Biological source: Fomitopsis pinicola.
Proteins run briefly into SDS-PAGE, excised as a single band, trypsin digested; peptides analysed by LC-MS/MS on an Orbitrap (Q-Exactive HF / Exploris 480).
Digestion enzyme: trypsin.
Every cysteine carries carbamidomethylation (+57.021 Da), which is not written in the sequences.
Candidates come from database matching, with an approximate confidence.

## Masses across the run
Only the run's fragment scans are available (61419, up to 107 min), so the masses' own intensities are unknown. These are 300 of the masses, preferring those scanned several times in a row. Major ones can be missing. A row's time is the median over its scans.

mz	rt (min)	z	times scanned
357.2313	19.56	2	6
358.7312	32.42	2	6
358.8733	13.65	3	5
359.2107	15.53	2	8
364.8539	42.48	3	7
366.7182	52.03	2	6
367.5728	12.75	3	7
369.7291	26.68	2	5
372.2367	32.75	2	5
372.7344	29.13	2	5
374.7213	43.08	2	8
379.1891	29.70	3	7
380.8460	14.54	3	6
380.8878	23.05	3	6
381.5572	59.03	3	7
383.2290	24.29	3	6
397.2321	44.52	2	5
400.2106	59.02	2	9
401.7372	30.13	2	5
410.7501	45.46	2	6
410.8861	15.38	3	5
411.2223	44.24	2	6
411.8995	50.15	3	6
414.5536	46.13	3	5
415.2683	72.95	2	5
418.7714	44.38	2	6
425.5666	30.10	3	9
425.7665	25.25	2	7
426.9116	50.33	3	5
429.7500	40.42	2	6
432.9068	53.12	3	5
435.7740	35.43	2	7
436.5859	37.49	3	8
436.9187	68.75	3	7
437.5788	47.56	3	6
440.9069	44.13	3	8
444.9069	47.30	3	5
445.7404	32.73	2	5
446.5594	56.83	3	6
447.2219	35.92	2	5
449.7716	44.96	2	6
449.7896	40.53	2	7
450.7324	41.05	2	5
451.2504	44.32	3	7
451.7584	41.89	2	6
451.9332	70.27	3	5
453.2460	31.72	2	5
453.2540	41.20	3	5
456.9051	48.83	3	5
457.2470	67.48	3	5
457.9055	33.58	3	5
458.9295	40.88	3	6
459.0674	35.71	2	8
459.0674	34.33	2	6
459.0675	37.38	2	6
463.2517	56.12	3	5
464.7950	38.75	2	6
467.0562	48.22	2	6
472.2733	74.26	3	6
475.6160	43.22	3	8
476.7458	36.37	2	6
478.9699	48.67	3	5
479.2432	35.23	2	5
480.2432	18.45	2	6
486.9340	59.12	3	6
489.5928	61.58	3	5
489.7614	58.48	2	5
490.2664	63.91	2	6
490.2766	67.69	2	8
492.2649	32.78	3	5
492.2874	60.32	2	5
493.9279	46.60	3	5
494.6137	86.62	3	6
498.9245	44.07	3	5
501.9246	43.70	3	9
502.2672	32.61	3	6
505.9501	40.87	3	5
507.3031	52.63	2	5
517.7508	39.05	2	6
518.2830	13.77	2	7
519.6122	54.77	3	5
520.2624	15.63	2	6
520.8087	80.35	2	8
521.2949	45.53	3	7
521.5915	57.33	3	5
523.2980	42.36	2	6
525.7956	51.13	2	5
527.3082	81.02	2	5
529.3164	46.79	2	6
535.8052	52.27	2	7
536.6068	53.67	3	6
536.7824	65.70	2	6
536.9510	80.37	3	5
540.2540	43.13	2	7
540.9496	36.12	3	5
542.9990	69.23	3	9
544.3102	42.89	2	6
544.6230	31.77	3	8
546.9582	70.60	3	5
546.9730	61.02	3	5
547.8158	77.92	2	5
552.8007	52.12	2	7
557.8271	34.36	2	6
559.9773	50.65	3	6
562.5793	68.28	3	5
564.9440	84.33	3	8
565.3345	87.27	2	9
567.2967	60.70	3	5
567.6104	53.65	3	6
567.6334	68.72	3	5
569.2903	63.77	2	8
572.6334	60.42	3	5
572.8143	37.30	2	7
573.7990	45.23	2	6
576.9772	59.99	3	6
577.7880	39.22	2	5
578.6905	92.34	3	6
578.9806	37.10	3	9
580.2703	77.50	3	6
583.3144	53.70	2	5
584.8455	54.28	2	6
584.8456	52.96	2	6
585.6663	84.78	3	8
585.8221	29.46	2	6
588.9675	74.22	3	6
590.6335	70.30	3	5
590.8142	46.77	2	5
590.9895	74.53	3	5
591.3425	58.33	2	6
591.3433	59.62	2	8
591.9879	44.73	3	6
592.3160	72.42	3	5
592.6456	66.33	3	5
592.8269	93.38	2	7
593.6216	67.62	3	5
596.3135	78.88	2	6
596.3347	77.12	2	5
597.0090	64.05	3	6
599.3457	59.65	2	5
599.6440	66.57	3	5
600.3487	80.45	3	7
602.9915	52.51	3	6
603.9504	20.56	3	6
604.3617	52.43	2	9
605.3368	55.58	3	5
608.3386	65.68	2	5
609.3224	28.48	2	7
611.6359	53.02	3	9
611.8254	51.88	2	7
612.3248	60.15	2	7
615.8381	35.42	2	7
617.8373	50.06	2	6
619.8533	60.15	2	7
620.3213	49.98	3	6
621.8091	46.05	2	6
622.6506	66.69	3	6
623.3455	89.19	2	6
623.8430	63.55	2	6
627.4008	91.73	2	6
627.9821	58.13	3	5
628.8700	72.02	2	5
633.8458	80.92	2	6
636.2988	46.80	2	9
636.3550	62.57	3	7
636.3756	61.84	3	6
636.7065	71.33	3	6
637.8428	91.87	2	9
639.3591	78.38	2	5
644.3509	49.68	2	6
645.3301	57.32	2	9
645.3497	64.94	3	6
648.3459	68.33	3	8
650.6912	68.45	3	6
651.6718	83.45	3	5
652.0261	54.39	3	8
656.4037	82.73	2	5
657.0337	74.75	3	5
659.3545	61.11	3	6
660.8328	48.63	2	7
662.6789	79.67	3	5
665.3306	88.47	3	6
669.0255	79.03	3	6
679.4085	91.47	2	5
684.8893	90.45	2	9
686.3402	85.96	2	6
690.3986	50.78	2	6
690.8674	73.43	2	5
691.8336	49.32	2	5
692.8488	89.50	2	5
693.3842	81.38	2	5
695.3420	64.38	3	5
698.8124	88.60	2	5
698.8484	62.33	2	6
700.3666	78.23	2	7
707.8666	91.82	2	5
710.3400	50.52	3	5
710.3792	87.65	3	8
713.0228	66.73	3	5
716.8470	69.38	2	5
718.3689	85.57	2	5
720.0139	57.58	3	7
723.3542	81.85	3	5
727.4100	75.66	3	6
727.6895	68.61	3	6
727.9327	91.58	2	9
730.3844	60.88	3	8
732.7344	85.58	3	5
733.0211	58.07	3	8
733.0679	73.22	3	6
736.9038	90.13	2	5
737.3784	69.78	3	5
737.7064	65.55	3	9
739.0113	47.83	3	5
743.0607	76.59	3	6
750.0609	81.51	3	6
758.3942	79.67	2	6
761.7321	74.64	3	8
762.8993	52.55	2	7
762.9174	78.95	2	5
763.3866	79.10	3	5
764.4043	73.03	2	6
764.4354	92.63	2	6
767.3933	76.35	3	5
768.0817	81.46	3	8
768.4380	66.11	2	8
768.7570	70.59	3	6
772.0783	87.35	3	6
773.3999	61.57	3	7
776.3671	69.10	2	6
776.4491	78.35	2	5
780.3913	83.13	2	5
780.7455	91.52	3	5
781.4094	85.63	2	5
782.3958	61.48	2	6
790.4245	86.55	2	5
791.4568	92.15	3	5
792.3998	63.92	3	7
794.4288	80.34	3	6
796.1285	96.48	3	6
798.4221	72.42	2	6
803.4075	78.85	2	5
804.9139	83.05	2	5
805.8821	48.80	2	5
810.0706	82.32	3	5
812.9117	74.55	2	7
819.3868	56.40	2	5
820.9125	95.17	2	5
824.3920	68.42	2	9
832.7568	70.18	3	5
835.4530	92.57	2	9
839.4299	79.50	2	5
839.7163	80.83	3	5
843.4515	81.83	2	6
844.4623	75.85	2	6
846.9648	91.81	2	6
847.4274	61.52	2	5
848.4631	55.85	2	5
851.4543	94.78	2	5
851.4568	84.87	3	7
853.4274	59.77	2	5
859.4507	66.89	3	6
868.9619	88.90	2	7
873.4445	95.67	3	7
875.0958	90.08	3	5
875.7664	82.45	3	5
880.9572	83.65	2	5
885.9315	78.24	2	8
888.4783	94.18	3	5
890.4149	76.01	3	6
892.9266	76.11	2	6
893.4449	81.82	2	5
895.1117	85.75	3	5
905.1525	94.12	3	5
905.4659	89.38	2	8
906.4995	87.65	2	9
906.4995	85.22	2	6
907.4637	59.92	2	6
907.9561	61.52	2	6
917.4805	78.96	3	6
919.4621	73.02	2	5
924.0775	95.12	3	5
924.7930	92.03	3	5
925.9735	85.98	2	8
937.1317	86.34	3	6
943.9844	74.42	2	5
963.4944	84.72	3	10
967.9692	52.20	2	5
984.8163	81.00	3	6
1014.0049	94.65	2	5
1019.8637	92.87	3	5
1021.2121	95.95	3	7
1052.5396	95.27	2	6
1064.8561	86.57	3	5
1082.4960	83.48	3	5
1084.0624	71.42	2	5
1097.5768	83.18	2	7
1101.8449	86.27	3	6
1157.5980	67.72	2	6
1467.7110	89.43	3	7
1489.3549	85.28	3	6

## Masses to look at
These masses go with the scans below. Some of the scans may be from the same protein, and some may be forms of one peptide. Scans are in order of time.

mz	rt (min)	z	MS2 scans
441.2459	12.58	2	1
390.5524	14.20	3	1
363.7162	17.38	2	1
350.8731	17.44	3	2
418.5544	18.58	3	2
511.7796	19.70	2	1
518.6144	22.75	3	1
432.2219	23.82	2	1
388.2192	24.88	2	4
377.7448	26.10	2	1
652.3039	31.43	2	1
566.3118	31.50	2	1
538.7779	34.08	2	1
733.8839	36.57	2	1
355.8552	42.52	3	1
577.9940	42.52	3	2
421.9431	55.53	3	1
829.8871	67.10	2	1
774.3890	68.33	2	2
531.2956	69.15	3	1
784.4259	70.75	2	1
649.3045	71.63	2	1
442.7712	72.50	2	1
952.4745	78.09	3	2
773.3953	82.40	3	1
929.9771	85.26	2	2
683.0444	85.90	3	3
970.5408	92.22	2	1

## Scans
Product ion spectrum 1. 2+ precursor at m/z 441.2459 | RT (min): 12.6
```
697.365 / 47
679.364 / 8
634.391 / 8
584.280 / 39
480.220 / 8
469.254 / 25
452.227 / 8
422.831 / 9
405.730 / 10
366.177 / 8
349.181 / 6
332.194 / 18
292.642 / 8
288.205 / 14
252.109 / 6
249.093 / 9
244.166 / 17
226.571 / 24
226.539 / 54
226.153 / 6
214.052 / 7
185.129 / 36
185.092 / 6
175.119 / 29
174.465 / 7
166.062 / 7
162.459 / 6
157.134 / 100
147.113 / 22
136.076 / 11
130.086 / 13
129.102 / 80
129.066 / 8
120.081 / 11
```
Peptide call: ALLDHNAK, very strong
From: NAD-binding protein (FOMPIDRAFT_75701, S8FDM6, Fomitopsis schrenkii)
Peak assignments: {"y_1-H2O": 129.102, "y_1-NH3": 130.086, "y_1": 147.113, "a_2": 157.134, "b_2": 185.129, "internal HN": 252.109, "y_5++": 292.642, "y_3": 332.194, "internal LDH": 366.177, "y_7++": 405.730, "y_4-NH3": 452.227, "y_4": 469.254, "internal LDHN": 480.220, "y_5": 584.280, "y_6": 697.365}

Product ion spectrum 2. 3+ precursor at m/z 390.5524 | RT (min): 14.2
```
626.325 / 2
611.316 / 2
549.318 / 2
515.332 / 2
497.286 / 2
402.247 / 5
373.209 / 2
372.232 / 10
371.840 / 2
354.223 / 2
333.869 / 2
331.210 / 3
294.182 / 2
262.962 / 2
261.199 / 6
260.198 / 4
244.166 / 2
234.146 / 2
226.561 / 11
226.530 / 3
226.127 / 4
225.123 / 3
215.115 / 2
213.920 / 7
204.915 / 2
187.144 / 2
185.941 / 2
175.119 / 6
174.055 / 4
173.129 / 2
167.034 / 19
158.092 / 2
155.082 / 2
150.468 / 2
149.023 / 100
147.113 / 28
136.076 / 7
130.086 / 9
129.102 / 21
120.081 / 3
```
Peptide call: YKHEPLAVGR, strong
From: Amidohydrolase-related domain-containing protein (FOMPIDRAFT_124868, S8FYT3, Fomitopsis schrenkii)
Peak assignments: {"immonium Y": 136.076, "y_1-NH3": 158.092, "y_1": 175.119, "b_3++": 215.115, "y_3": 331.210, "y_4": 402.247, "y_5": 515.332}

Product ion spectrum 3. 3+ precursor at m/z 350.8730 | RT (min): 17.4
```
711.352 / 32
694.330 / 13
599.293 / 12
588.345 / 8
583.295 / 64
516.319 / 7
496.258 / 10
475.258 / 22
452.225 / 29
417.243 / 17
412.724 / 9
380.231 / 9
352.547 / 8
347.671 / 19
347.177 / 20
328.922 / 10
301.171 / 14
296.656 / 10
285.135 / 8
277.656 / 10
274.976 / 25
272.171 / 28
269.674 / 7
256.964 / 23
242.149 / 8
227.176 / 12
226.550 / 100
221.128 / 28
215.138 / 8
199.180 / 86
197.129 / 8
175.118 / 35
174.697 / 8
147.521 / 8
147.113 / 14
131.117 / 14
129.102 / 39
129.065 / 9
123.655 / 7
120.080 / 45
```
Peptide call: LIIQSSHPR, strong
From: Mitochondrial carrier (FOMPIDRAFT_1022006, S8G233, Fomitopsis schrenkii)
Peak assignments: {"y_1": 175.118, "a_2": 199.180, "b_2": 227.176, "y_2": 272.171, "y_6-H2O++": 347.177, "y_6-NH3++": 347.671, "y_7++": 412.724, "y_4": 496.258, "y_5": 583.295, "y_6-NH3": 694.330, "y_6": 711.352}

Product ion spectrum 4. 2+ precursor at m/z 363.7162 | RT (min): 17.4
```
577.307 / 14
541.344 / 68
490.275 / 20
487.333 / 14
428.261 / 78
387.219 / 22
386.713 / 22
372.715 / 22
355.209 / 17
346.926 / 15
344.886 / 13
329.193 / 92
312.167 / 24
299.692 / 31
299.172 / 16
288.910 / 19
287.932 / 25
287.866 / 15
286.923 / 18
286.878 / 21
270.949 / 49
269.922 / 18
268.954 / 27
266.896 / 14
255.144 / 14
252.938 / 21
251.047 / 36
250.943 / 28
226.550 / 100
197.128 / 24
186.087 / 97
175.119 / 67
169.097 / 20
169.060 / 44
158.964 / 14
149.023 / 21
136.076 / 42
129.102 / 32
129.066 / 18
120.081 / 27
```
Peptide call: GQLVGPR, moderate
From: Amidohydrolase-related domain-containing protein (FOMPIDRAFT_124868, S8FYT3, Fomitopsis schrenkii), if the peptide is right
Peak assignments: {"b_2-NH3": 169.060, "y_1": 175.119, "b_2": 186.087, "y_2-NH3": 255.144, "b_3": 299.172, "y_3-NH3": 312.167, "y_3": 329.193, "y_4": 428.261, "y_5": 541.344}

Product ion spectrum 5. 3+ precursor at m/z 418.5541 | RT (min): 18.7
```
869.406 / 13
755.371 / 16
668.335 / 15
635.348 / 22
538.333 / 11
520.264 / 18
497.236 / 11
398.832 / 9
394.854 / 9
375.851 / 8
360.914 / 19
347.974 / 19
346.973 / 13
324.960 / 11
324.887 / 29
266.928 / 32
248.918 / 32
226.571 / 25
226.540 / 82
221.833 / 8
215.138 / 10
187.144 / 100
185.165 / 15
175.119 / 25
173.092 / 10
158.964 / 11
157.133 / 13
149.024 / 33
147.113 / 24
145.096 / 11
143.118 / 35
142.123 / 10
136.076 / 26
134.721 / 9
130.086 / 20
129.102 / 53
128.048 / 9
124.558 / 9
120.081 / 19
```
Peptide call: TLGLNSHTEGPK, strong
From: DNA repair protein RAD14 (FOMPIDRAFT_1037156, S8E6W2, Fomitopsis schrenkii)
Peak assignments: {"y_1-H2O": 129.102, "y_1-NH3": 130.086, "y_1": 147.113, "a_2": 187.144, "b_2": 215.138, "b_10-NH3++": 497.236, "y_10++": 520.264, "y_6": 668.335, "y_7": 755.371, "y_8": 869.406}

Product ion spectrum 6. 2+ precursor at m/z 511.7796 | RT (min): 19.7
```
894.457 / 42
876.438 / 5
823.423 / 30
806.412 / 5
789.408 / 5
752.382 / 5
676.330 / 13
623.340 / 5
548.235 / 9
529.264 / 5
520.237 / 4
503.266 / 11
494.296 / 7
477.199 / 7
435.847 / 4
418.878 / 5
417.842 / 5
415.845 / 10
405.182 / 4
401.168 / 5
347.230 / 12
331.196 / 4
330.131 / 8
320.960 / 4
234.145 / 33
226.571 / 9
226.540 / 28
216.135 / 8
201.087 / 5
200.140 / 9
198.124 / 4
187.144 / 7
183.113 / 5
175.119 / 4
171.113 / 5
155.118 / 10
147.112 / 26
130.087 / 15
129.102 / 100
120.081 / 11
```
Peptide call: KAAEEFLSK, very strong
From: NAD-binding protein (FOMPIDRAFT_75701, S8FDM6, Fomitopsis schrenkii)
Peak assignments: {"immonium F": 120.081, "y_1-H2O": 129.102, "y_1-NH3": 130.087, "y_1": 147.112, "b_2-NH3": 183.113, "b_2": 200.140, "internal AE": 201.087, "y_2-H2O": 216.135, "y_2": 234.145, "internal AEE": 330.131, "y_3": 347.230, "internal AAEE": 401.168, "internal AEEF": 477.199, "y_4": 494.296, "precursor-NH3++": 503.266, "b_5": 529.264, "y_5": 623.340, "b_6": 676.330, "y_6": 752.382, "b_7": 789.408, "y_7": 823.423, "b_8": 876.438, "y_8": 894.457}

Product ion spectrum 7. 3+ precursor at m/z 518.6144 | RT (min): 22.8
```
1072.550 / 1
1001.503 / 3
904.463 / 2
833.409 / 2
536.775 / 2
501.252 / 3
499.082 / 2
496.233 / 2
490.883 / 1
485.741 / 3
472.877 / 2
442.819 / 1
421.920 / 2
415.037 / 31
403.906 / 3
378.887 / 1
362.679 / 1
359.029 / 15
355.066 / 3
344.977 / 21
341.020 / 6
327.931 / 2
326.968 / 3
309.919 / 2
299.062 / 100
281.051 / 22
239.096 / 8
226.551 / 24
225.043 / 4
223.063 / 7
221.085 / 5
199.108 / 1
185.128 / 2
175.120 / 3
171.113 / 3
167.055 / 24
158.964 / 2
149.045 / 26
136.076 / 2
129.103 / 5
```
Peptide call: TPLAVAPASEAQDKR, strong
From: Actin-like ATPase domain-containing protein (FOMPIDRAFT_1168206, S8DXH0, Fomitopsis schrenkii)
Peak assignments: {"a_2": 171.113, "y_1": 175.120, "b_2": 199.108, "y_9++": 501.252, "y_10++": 536.775, "y_7": 833.409, "y_8": 904.463, "y_9": 1001.503, "y_10": 1072.550}

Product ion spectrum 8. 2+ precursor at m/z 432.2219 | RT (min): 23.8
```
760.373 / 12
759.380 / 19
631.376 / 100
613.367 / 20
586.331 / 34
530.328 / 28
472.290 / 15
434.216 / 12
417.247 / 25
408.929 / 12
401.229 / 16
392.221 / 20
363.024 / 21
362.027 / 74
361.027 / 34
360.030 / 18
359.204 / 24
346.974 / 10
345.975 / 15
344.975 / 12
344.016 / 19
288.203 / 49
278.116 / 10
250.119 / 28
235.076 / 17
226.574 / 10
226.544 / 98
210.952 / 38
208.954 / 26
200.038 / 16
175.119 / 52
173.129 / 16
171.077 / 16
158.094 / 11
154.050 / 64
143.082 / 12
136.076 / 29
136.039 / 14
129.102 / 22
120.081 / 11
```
Peptide call: NYNLPSR, strong
From: Amidohydrolase-related domain-containing protein (FOMPIDRAFT_124868, S8FYT3, Fomitopsis schrenkii)
Peak assignments: {"immonium Y": 136.076, "y_1-NH3": 158.094, "y_1": 175.119, "a_2": 250.119, "b_2": 278.116, "y_3": 359.204, "y_4": 472.290, "y_5": 586.331}

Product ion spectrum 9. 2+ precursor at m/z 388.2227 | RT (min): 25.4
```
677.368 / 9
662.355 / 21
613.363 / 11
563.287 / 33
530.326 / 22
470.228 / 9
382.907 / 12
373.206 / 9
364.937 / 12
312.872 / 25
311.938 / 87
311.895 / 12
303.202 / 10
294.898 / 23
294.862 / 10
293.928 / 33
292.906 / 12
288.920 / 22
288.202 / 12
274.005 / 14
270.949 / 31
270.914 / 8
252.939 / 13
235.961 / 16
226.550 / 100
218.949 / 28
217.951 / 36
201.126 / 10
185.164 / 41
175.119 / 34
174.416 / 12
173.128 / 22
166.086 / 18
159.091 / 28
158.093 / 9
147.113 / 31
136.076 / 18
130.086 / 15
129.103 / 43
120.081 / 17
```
Peptide call: LVEMGVK, strong
From: PCI domain-containing protein (FOMPIDRAFT_1147641, S8E7H9, Fomitopsis schrenkii)
Peak assignments: {"y_1-H2O": 129.103, "y_1-NH3": 130.086, "y_1": 147.113, "a_2": 185.164, "y_3": 303.202, "y_5": 563.287, "y_6": 662.355}

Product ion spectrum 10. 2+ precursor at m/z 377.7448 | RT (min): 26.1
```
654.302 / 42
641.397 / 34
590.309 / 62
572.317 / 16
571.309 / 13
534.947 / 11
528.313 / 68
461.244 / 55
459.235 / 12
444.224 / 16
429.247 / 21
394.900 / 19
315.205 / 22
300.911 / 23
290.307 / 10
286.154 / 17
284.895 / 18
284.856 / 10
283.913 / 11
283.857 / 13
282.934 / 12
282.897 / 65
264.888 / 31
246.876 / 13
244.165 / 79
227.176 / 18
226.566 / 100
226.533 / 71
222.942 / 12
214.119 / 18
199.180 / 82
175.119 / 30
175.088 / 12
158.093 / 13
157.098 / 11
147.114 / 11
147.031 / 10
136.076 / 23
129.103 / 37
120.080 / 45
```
Peptide call: LLVNAPK, very strong
From: Amidohydrolase-related domain-containing protein (FOMPIDRAFT_124868, S8FYT3, Fomitopsis schrenkii)
Peak assignments: {"y_1-H2O": 129.103, "y_1": 147.114, "a_2": 199.180, "b_2": 227.176, "y_2": 244.165, "y_3": 315.205, "y_4": 429.247, "y_5": 528.313, "y_6": 641.397}

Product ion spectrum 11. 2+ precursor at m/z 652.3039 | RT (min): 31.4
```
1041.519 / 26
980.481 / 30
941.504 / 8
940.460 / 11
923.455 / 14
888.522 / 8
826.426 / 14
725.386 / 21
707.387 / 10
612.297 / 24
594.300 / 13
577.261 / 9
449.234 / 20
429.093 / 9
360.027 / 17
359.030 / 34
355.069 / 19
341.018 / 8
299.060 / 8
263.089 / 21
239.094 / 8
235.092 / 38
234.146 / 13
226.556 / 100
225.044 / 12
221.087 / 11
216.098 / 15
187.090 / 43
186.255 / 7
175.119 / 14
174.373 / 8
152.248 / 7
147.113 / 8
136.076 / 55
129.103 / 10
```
Peptide call: MMTNTLYSQSK, very strong
From: NAD-binding protein (FOMPIDRAFT_75701, S8FDM6, Fomitopsis schrenkii)
Peak assignments: {"y_1-H2O": 129.103, "immonium Y": 136.076, "y_1": 147.113, "internal TN": 216.098, "y_2": 234.146, "a_2": 235.092, "b_2": 263.089, "y_4": 449.234, "y_5-H2O": 594.300, "y_5": 612.297, "y_6": 725.386, "y_7": 826.426, "y_8-NH3": 923.455, "y_8": 940.460, "y_9": 1041.519}

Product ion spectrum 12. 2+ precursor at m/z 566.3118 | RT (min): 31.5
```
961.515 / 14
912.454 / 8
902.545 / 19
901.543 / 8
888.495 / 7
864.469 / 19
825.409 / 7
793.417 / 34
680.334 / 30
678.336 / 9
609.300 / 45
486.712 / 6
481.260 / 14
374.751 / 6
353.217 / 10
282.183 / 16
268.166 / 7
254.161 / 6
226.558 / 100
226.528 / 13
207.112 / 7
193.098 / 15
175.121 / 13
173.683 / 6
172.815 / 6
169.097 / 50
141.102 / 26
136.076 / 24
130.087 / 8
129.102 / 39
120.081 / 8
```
Peptide call: VAPAIAPSYSR, very strong
From: RNA helicase (FOMPIDRAFT_54701, S8FNK7, Fomitopsis schrenkii)
Peak assignments: {"immonium Y": 136.076, "y_1": 175.121, "b_3": 268.166, "internal PAI": 282.183, "internal APAI": 353.217, "y_9++": 481.260, "y_5": 609.300, "y_6": 680.334, "y_7": 793.417, "y_8": 864.469, "y_9": 961.515}

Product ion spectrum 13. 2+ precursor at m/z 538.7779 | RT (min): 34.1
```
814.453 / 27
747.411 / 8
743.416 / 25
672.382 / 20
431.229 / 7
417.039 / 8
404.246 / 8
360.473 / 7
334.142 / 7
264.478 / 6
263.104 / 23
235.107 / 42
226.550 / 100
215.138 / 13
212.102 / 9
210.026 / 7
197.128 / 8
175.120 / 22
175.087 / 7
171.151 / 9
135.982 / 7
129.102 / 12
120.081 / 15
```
Peptide call: DFAAQQLQR, very strong
From: C2H2-type domain-containing protein (FOMPIDRAFT_1022699, S8FX19, Fomitopsis schrenkii)
Peak assignments: {"immonium F": 120.081, "y_1": 175.120, "a_2": 235.107, "b_2": 263.104, "b_3": 334.142, "y_5": 672.382, "y_6": 743.416, "y_7": 814.453}

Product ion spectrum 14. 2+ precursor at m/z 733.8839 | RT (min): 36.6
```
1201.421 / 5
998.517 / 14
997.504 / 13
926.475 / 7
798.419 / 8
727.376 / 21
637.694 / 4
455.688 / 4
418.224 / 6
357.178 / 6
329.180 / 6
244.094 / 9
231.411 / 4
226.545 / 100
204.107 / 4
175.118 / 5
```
Peptide call: GADIIAQAPPTQER, very strong
From: RNA helicase (FOMPIDRAFT_54701, S8FNK7, Fomitopsis schrenkii)
Peak assignments: {"y_1": 175.118, "b_3": 244.094, "b_4": 357.178, "y_6": 727.376, "y_7": 798.419, "y_8": 926.475, "y_9": 997.504, "y_9 isotope": 998.517}

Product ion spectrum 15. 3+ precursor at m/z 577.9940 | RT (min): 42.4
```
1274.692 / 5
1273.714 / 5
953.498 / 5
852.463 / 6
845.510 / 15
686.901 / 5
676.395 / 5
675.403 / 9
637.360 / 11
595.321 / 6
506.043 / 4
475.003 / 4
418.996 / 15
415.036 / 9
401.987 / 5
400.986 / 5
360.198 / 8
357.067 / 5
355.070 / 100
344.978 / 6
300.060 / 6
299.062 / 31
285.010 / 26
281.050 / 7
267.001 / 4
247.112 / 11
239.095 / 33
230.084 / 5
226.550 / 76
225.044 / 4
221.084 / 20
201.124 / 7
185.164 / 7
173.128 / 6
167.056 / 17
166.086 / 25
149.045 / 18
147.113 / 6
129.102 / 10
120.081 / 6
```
Peptide call: VM[Oxidation]IVTGGNVGIGKETIK, strong
From: NAD-binding protein (FOMPIDRAFT_75701, S8FDM6, Fomitopsis schrenkii)
Peak assignments: {"y_1-H2O": 129.102, "y_1": 147.113, "b_2": 247.112, "b_3": 360.198, "y_13++": 637.360, "y_6": 675.403, "y_14++": 686.901, "y_8": 845.510, "y_13": 1273.714}

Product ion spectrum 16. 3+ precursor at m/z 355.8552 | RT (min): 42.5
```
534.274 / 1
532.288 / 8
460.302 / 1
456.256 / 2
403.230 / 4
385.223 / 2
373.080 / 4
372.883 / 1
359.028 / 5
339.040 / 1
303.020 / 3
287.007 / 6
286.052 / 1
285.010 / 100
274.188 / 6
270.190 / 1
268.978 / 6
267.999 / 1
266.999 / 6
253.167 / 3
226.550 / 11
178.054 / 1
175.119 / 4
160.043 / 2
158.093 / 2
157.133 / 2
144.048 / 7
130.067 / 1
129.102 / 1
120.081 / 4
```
Peptide call: LRFDMEVR, very strong
From: Actin-like ATPase domain-containing protein (FOMPIDRAFT_1168206, S8DXH0, Fomitopsis schrenkii)
Peak assignments: {"immonium F": 120.081, "y_1-NH3": 158.093, "y_1": 175.119, "b_2-NH3": 253.167, "b_2": 270.190, "y_2": 274.188, "y_3-H2O": 385.223, "y_3": 403.230, "b_4": 532.288, "y_4": 534.274}

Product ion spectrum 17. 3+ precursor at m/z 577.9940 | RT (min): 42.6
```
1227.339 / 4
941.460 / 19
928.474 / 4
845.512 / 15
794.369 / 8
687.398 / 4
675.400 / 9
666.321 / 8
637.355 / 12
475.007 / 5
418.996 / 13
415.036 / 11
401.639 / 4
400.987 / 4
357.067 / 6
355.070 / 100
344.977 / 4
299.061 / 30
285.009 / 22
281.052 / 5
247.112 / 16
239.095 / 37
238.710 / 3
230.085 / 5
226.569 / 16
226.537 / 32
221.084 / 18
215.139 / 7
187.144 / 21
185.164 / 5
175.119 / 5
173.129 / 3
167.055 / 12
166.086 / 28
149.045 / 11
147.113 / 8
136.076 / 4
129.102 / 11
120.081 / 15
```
Same precursor as scan 15 and at about the same time. Recurring here: that scan's b_2, y_1, y_6, y_8 and y_13++.
Peptide call: VM[Oxidation]IVTGGNVGIGKETIK, strong
From: NAD-binding protein (FOMPIDRAFT_75701, S8FDM6, Fomitopsis schrenkii)
Peak assignments: {"y_1-H2O": 129.102, "y_1": 147.113, "b_2": 247.112, "y_13++": 637.355, "y_6": 675.400, "y_8": 845.512}

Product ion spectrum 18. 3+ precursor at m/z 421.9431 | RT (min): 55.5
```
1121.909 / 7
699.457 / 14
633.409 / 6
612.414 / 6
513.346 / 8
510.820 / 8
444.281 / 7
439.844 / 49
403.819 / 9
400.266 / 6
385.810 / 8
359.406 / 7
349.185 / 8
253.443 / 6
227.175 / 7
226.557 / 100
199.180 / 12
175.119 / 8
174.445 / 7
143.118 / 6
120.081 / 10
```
Peptide call: ILQPLSVLRPK, very strong
From: Zn(2)-C6 fungal-type domain-containing protein (DAEQUDRAFT_732911, A0A165LCI5, Daedalea quercina)
Peak assignments: {"a_2": 199.180, "b_2": 227.175, "y_3": 400.266, "y_9-NH3++": 510.820, "y_4": 513.346, "y_5": 612.414, "y_6": 699.457}

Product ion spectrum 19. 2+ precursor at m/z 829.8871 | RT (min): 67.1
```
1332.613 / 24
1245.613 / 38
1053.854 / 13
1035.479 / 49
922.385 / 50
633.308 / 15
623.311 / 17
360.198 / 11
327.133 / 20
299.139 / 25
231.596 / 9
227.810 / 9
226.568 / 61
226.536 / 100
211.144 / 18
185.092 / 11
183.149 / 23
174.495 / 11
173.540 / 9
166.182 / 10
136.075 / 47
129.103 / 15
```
Peptide call: YYSPILCECIGAGR, strong
From: Amidohydrolase-related domain-containing protein (FOMPIDRAFT_124868, S8FYT3, Fomitopsis schrenkii)
Peak assignments: {"immonium Y": 136.075, "internal PI-CO": 183.149, "internal SP": 185.092, "internal PI": 211.144, "a_2": 299.139, "b_2": 327.133, "y_4": 360.198, "y_11++": 623.311, "y_6": 633.308, "y_8": 922.385, "y_9": 1035.479, "y_11": 1245.613, "y_12": 1332.613}

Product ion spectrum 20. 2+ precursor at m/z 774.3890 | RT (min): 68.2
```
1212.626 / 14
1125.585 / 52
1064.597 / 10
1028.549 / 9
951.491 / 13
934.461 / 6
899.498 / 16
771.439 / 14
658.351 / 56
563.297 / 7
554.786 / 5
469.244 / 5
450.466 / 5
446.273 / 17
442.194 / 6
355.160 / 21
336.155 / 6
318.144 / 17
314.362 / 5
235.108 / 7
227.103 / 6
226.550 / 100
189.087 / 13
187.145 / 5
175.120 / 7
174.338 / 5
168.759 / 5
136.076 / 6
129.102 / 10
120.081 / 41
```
Peptide call: STFSPEQIPDLTGR, very strong
From: NAD-binding protein (FOMPIDRAFT_75701, S8FDM6, Fomitopsis schrenkii)
Peak assignments: {"immonium F": 120.081, "y_1": 175.120, "b_2": 189.087, "internal PE": 227.103, "internal FS": 235.108, "b_3-H2O": 318.144, "b_3": 336.155, "internal PEQ": 355.160, "internal SPEQ": 442.194, "y_4": 446.273, "y_10-NH3++": 554.786, "y_10++": 563.297, "y_6": 658.351, "y_7": 771.439, "y_8": 899.498, "y_9": 1028.549, "y_10": 1125.585, "y_11": 1212.626}

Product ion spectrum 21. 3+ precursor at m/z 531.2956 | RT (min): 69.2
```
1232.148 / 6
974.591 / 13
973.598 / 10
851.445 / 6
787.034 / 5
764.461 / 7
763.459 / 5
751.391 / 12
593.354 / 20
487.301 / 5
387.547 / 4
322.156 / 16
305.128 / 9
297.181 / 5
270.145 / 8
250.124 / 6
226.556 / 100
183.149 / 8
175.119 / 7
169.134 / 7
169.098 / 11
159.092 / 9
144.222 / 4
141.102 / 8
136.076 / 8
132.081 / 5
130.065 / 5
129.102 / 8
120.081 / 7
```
Peptide call: WYPATPLGLPHALR, strong
From: Putative monooxygenase (DAEQUDRAFT_724499, A0A165RTF9, Daedalea quercina)
Peak assignments: {"immonium Y": 136.076, "immonium W": 159.092, "y_1": 175.119, "internal PAT": 270.145, "y_5++": 297.181, "a_2": 322.156, "y_9++": 487.301, "y_5": 593.354, "y_7": 763.459, "y_9": 973.598}

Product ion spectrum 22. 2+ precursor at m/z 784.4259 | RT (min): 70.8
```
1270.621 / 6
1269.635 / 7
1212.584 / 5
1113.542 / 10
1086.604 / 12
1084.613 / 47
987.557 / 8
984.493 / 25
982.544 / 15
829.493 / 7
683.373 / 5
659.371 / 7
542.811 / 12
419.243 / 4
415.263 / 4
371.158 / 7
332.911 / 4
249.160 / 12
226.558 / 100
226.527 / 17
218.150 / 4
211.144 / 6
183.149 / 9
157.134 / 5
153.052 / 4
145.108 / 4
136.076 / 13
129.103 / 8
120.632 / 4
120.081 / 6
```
Peptide call: SDAPLPSAGLGIIGSGR, strong
From: RNA helicase (FOMPIDRAFT_54701, S8FNK7, Fomitopsis schrenkii)
Peak assignments: {"b_4": 371.158, "y_12++": 542.811, "y_9": 829.493, "y_11": 987.557, "y_12": 1084.613}
Probably mixed in: VAQGVEPAYSFMIR, charge 2, m/z 784.40; its peaks: y_3 419.243, y_8 984.493, y_9 1113.542, y_11 1269.635

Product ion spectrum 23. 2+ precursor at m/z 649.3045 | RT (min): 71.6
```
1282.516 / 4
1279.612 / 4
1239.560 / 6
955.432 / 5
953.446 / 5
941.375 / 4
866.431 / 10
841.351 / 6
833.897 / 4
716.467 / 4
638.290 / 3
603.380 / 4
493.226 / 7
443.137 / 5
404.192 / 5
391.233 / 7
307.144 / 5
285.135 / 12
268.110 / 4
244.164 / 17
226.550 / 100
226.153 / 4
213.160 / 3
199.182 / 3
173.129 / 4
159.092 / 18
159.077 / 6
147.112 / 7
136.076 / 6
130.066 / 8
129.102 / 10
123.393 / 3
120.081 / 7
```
Peptide call: ASWSPYLWCK, very strong
From: Putative monooxygenase (DAEQUDRAFT_724499, A0A165RTF9, Daedalea quercina)
Peak assignments: {"y_1-H2O": 129.102, "immonium Y": 136.076, "y_1": 147.112, "b_2": 159.077, "immonium W": 159.092, "y_2": 307.144, "y_3": 493.226, "y_6": 866.431, "y_7": 953.446}

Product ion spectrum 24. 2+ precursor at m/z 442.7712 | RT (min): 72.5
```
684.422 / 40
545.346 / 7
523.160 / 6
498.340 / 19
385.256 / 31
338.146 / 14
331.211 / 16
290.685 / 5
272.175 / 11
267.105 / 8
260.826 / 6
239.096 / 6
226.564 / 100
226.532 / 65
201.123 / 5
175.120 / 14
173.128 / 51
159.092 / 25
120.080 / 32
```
Peptide call: SLWLPIR, very strong
From: DNA repair protein RAD14 (FOMPIDRAFT_1037156, S8E6W2, Fomitopsis schrenkii)
Peak assignments: {"immonium W": 159.092, "a_2": 173.128, "y_1": 175.120, "b_2": 201.123, "y_3": 385.256, "y_4": 498.340, "y_5": 684.422}

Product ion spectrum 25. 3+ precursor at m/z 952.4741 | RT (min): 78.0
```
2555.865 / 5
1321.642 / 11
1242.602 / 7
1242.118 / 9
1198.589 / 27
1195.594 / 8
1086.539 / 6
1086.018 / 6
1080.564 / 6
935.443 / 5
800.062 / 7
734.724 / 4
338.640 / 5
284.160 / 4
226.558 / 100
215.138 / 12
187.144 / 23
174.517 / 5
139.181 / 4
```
Peptide call: TLSASPGAATCSVESLKDGLDFTGTITR, weak
From: Actin-like ATPase domain-containing protein (FOMPIDRAFT_1168206, S8DXH0, Fomitopsis schrenkii), if the peptide is right
Peak assignments: {"a_2": 187.144, "b_2": 215.138, "b_3-H2O": 284.160, "y_10": 1080.564, "y_11": 1195.594, "y_23++": 1198.589}

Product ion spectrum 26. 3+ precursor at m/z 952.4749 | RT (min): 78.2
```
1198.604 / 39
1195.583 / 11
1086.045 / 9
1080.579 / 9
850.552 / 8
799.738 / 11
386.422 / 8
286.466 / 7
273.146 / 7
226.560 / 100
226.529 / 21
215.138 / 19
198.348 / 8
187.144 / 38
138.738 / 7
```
Peptide call: TLSASPGAATCSVESLKDGLDFTGTITR, weak
From: Actin-like ATPase domain-containing protein (FOMPIDRAFT_1168206, S8DXH0, Fomitopsis schrenkii), if the peptide is right
Peak assignments: {"a_2": 187.144, "b_2": 215.138, "y_10": 1080.579, "y_20++": 1086.045, "y_23++": 1198.604}

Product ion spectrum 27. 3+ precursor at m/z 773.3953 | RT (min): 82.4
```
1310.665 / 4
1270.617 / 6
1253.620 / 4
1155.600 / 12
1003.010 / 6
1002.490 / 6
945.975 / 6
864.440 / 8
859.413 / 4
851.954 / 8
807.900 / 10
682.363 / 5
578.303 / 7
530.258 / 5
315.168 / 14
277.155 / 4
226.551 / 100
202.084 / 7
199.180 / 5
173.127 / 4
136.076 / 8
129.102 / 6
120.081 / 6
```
Peptide call: NSLLYLACIDPAKDLTPEER, strong
From: PCI domain-containing protein (FOMPIDRAFT_1147641, S8E7H9, Fomitopsis schrenkii)
Peak assignments: {"immonium Y": 136.076, "b_2": 202.084, "internal LY": 277.155, "b_3": 315.168, "y_4": 530.258, "y_10++": 578.303, "y_14++": 807.900, "y_7": 859.413, "y_15++": 864.440, "y_16++": 945.975, "y_17++": 1002.490, "y_10": 1155.600, "y_11-NH3": 1253.620, "y_11": 1270.617}

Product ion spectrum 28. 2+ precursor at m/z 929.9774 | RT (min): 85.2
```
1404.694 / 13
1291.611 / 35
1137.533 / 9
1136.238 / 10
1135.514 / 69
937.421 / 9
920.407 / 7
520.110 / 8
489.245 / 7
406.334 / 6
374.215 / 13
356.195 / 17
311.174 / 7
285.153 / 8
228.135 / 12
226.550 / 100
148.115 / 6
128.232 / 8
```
Peptide call: VQGAVIGVPTWFDDAQR, very strong
From: Actin-like ATPase domain-containing protein (FOMPIDRAFT_1168206, S8DXH0, Fomitopsis schrenkii)
Peak assignments: {"b_2": 228.135, "b_3": 285.153, "b_4": 356.195, "y_3": 374.215, "y_4": 489.245, "y_7": 937.421, "y_9": 1135.514, "y_11": 1291.611, "y_12": 1404.694}

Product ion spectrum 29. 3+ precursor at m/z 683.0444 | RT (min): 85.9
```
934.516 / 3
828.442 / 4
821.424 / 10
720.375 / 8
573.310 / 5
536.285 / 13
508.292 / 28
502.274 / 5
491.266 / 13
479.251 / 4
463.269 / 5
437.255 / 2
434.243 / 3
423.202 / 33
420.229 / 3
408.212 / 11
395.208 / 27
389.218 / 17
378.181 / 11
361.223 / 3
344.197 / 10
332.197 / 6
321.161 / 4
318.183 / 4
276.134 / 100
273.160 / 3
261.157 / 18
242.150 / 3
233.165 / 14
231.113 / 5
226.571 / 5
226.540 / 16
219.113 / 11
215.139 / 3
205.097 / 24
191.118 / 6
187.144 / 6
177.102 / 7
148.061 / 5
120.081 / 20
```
Peptide call: TIEKENLLTALTFAANAAR, strong
From: Actin-like ATPase domain-containing protein (FOMPIDRAFT_1168206, S8DXH0, Fomitopsis schrenkii)
Peak assignments: {"immonium F": 120.081, "a_2": 187.144, "b_2": 215.139, "y_5": 502.274, "y_6": 573.310, "y_7": 720.375, "y_8": 821.424, "b_7": 828.442, "y_9": 934.516}

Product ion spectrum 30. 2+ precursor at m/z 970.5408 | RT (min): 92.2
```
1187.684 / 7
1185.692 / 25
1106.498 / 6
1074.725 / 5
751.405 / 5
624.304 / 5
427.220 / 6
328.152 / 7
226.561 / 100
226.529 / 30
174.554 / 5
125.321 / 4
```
Peptide call: TPEVSQIPLIINYDLPK, weak
From: RNA helicase (FOMPIDRAFT_54701, S8FNK7, Fomitopsis schrenkii), if the peptide is right
Peak assignments: {"b_3": 328.152, "b_4": 427.220, "b_6-H2O": 624.304, "y_10": 1185.692}

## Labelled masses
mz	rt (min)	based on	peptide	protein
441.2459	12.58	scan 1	ALLDHNAK	NAD-binding protein (S8FDM6)
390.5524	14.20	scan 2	YKHEPLAVGR	Amidohydrolase-related domain-containing protein (S8FYT3)
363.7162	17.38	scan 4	GQLVGPR (uncertain)	Amidohydrolase-related domain-containing protein (S8FYT3), if the peptide is right
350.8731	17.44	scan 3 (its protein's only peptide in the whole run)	LIIQSSHPR	Mitochondrial carrier (S8G233) (rests on one peptide)
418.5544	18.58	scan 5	TLGLNSHTEGPK	DNA repair protein RAD14 (S8E6W2)
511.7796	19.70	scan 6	KAAEEFLSK	NAD-binding protein (S8FDM6)
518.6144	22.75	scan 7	TPLAVAPASEAQDKR	Actin-like ATPase domain-containing protein (S8DXH0)
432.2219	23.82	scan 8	NYNLPSR	Amidohydrolase-related domain-containing protein (S8FYT3)
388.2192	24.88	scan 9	LVEMGVK	PCI domain-containing protein (S8E7H9)
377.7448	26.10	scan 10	LLVNAPK	Amidohydrolase-related domain-containing protein (S8FYT3)
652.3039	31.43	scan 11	MMTNTLYSQSK	NAD-binding protein (S8FDM6)
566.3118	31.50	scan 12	VAPAIAPSYSR	RNA helicase (S8FNK7)
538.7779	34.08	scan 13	DFAAQQLQR	C2H2-type domain-containing protein (S8FX19)
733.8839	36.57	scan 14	GADIIAQAPPTQER	RNA helicase (S8FNK7)
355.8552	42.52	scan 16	LRFDMEVR	Actin-like ATPase domain-containing protein (S8DXH0)
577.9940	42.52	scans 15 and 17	VM[Oxidation]IVTGGNVGIGKETIK	NAD-binding protein (S8FDM6)
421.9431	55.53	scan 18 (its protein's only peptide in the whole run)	ILQPLSVLRPK	Zn(2)-C6 fungal-type domain-containing protein (A0A165LCI5) (rests on one peptide)
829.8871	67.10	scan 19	YYSPILCECIGAGR	Amidohydrolase-related domain-containing protein (S8FYT3)
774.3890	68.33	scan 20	STFSPEQIPDLTGR	NAD-binding protein (S8FDM6)
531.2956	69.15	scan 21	WYPATPLGLPHALR	Putative monooxygenase (A0A165RTF9)
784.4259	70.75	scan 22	SDAPLPSAGLGIIGSGR	RNA helicase (S8FNK7)
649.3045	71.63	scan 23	ASWSPYLWCK	Putative monooxygenase (A0A165RTF9)
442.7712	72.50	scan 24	SLWLPIR	DNA repair protein RAD14 (S8E6W2)
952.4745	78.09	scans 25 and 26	TLSASPGAATCSVESLKDGLDFTGTITR (uncertain)	Actin-like ATPase domain-containing protein (S8DXH0), if the peptide is right
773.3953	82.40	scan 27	NSLLYLACIDPAKDLTPEER	PCI domain-containing protein (S8E7H9)
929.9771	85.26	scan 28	VQGAVIGVPTWFDDAQR	Actin-like ATPase domain-containing protein (S8DXH0)
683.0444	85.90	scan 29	TIEKENLLTALTFAANAAR	Actin-like ATPase domain-containing protein (S8DXH0)
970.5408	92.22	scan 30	TPEVSQIPLIINYDLPK (uncertain)	RNA helicase (S8FNK7), if the peptide is right

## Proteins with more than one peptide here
- Scans 1, 6, 11, 15, 17 and 20: 5 peptides of NAD-binding protein (FOMPIDRAFT_75701, S8FDM6, Fomitopsis schrenkii). These scans cover residues 16-54, 95-103 and 192-202 of its 311 residues.
- Scans 2, 8, 10 and 19: 4 peptides of Amidohydrolase-related domain-containing protein (FOMPIDRAFT_124868, S8FYT3, Fomitopsis schrenkii). These scans cover residues 545-558, 630-636, 653-662 and 973-979 of its 1227 residues. Scan 4 may belong here too.
- Scans 5 and 24: 2 peptides of DNA repair protein RAD14 (FOMPIDRAFT_1037156, S8E6W2, Fomitopsis schrenkii). These scans cover residues 337-343 and 534-545 of its 625 residues.
- Scans 7, 16, 28 and 29: 4 peptides of Actin-like ATPase domain-containing protein (FOMPIDRAFT_1168206, S8DXH0, Fomitopsis schrenkii). These scans cover residues 180-196, 295-309, 352-359 and 565-583 of its 628 residues. Scans 25 and 26 may belong here too.
- Scans 9 and 27: 2 peptides of PCI domain-containing protein (FOMPIDRAFT_1147641, S8E7H9, Fomitopsis schrenkii). These scans cover residues 88-94 and 190-209 of its 391 residues.
- Scans 12, 14 and 22: 3 peptides of RNA helicase (FOMPIDRAFT_54701, S8FNK7, Fomitopsis schrenkii). These scans cover residues 105-118, 387-403 and 526-536 of its 576 residues. Scan 30 may belong here too.
- Scans 21 and 23: 2 peptides of Putative monooxygenase (DAEQUDRAFT_724499, A0A165RTF9, Daedalea quercina). These scans cover residues 263-272 and 375-388 of its 525 residues.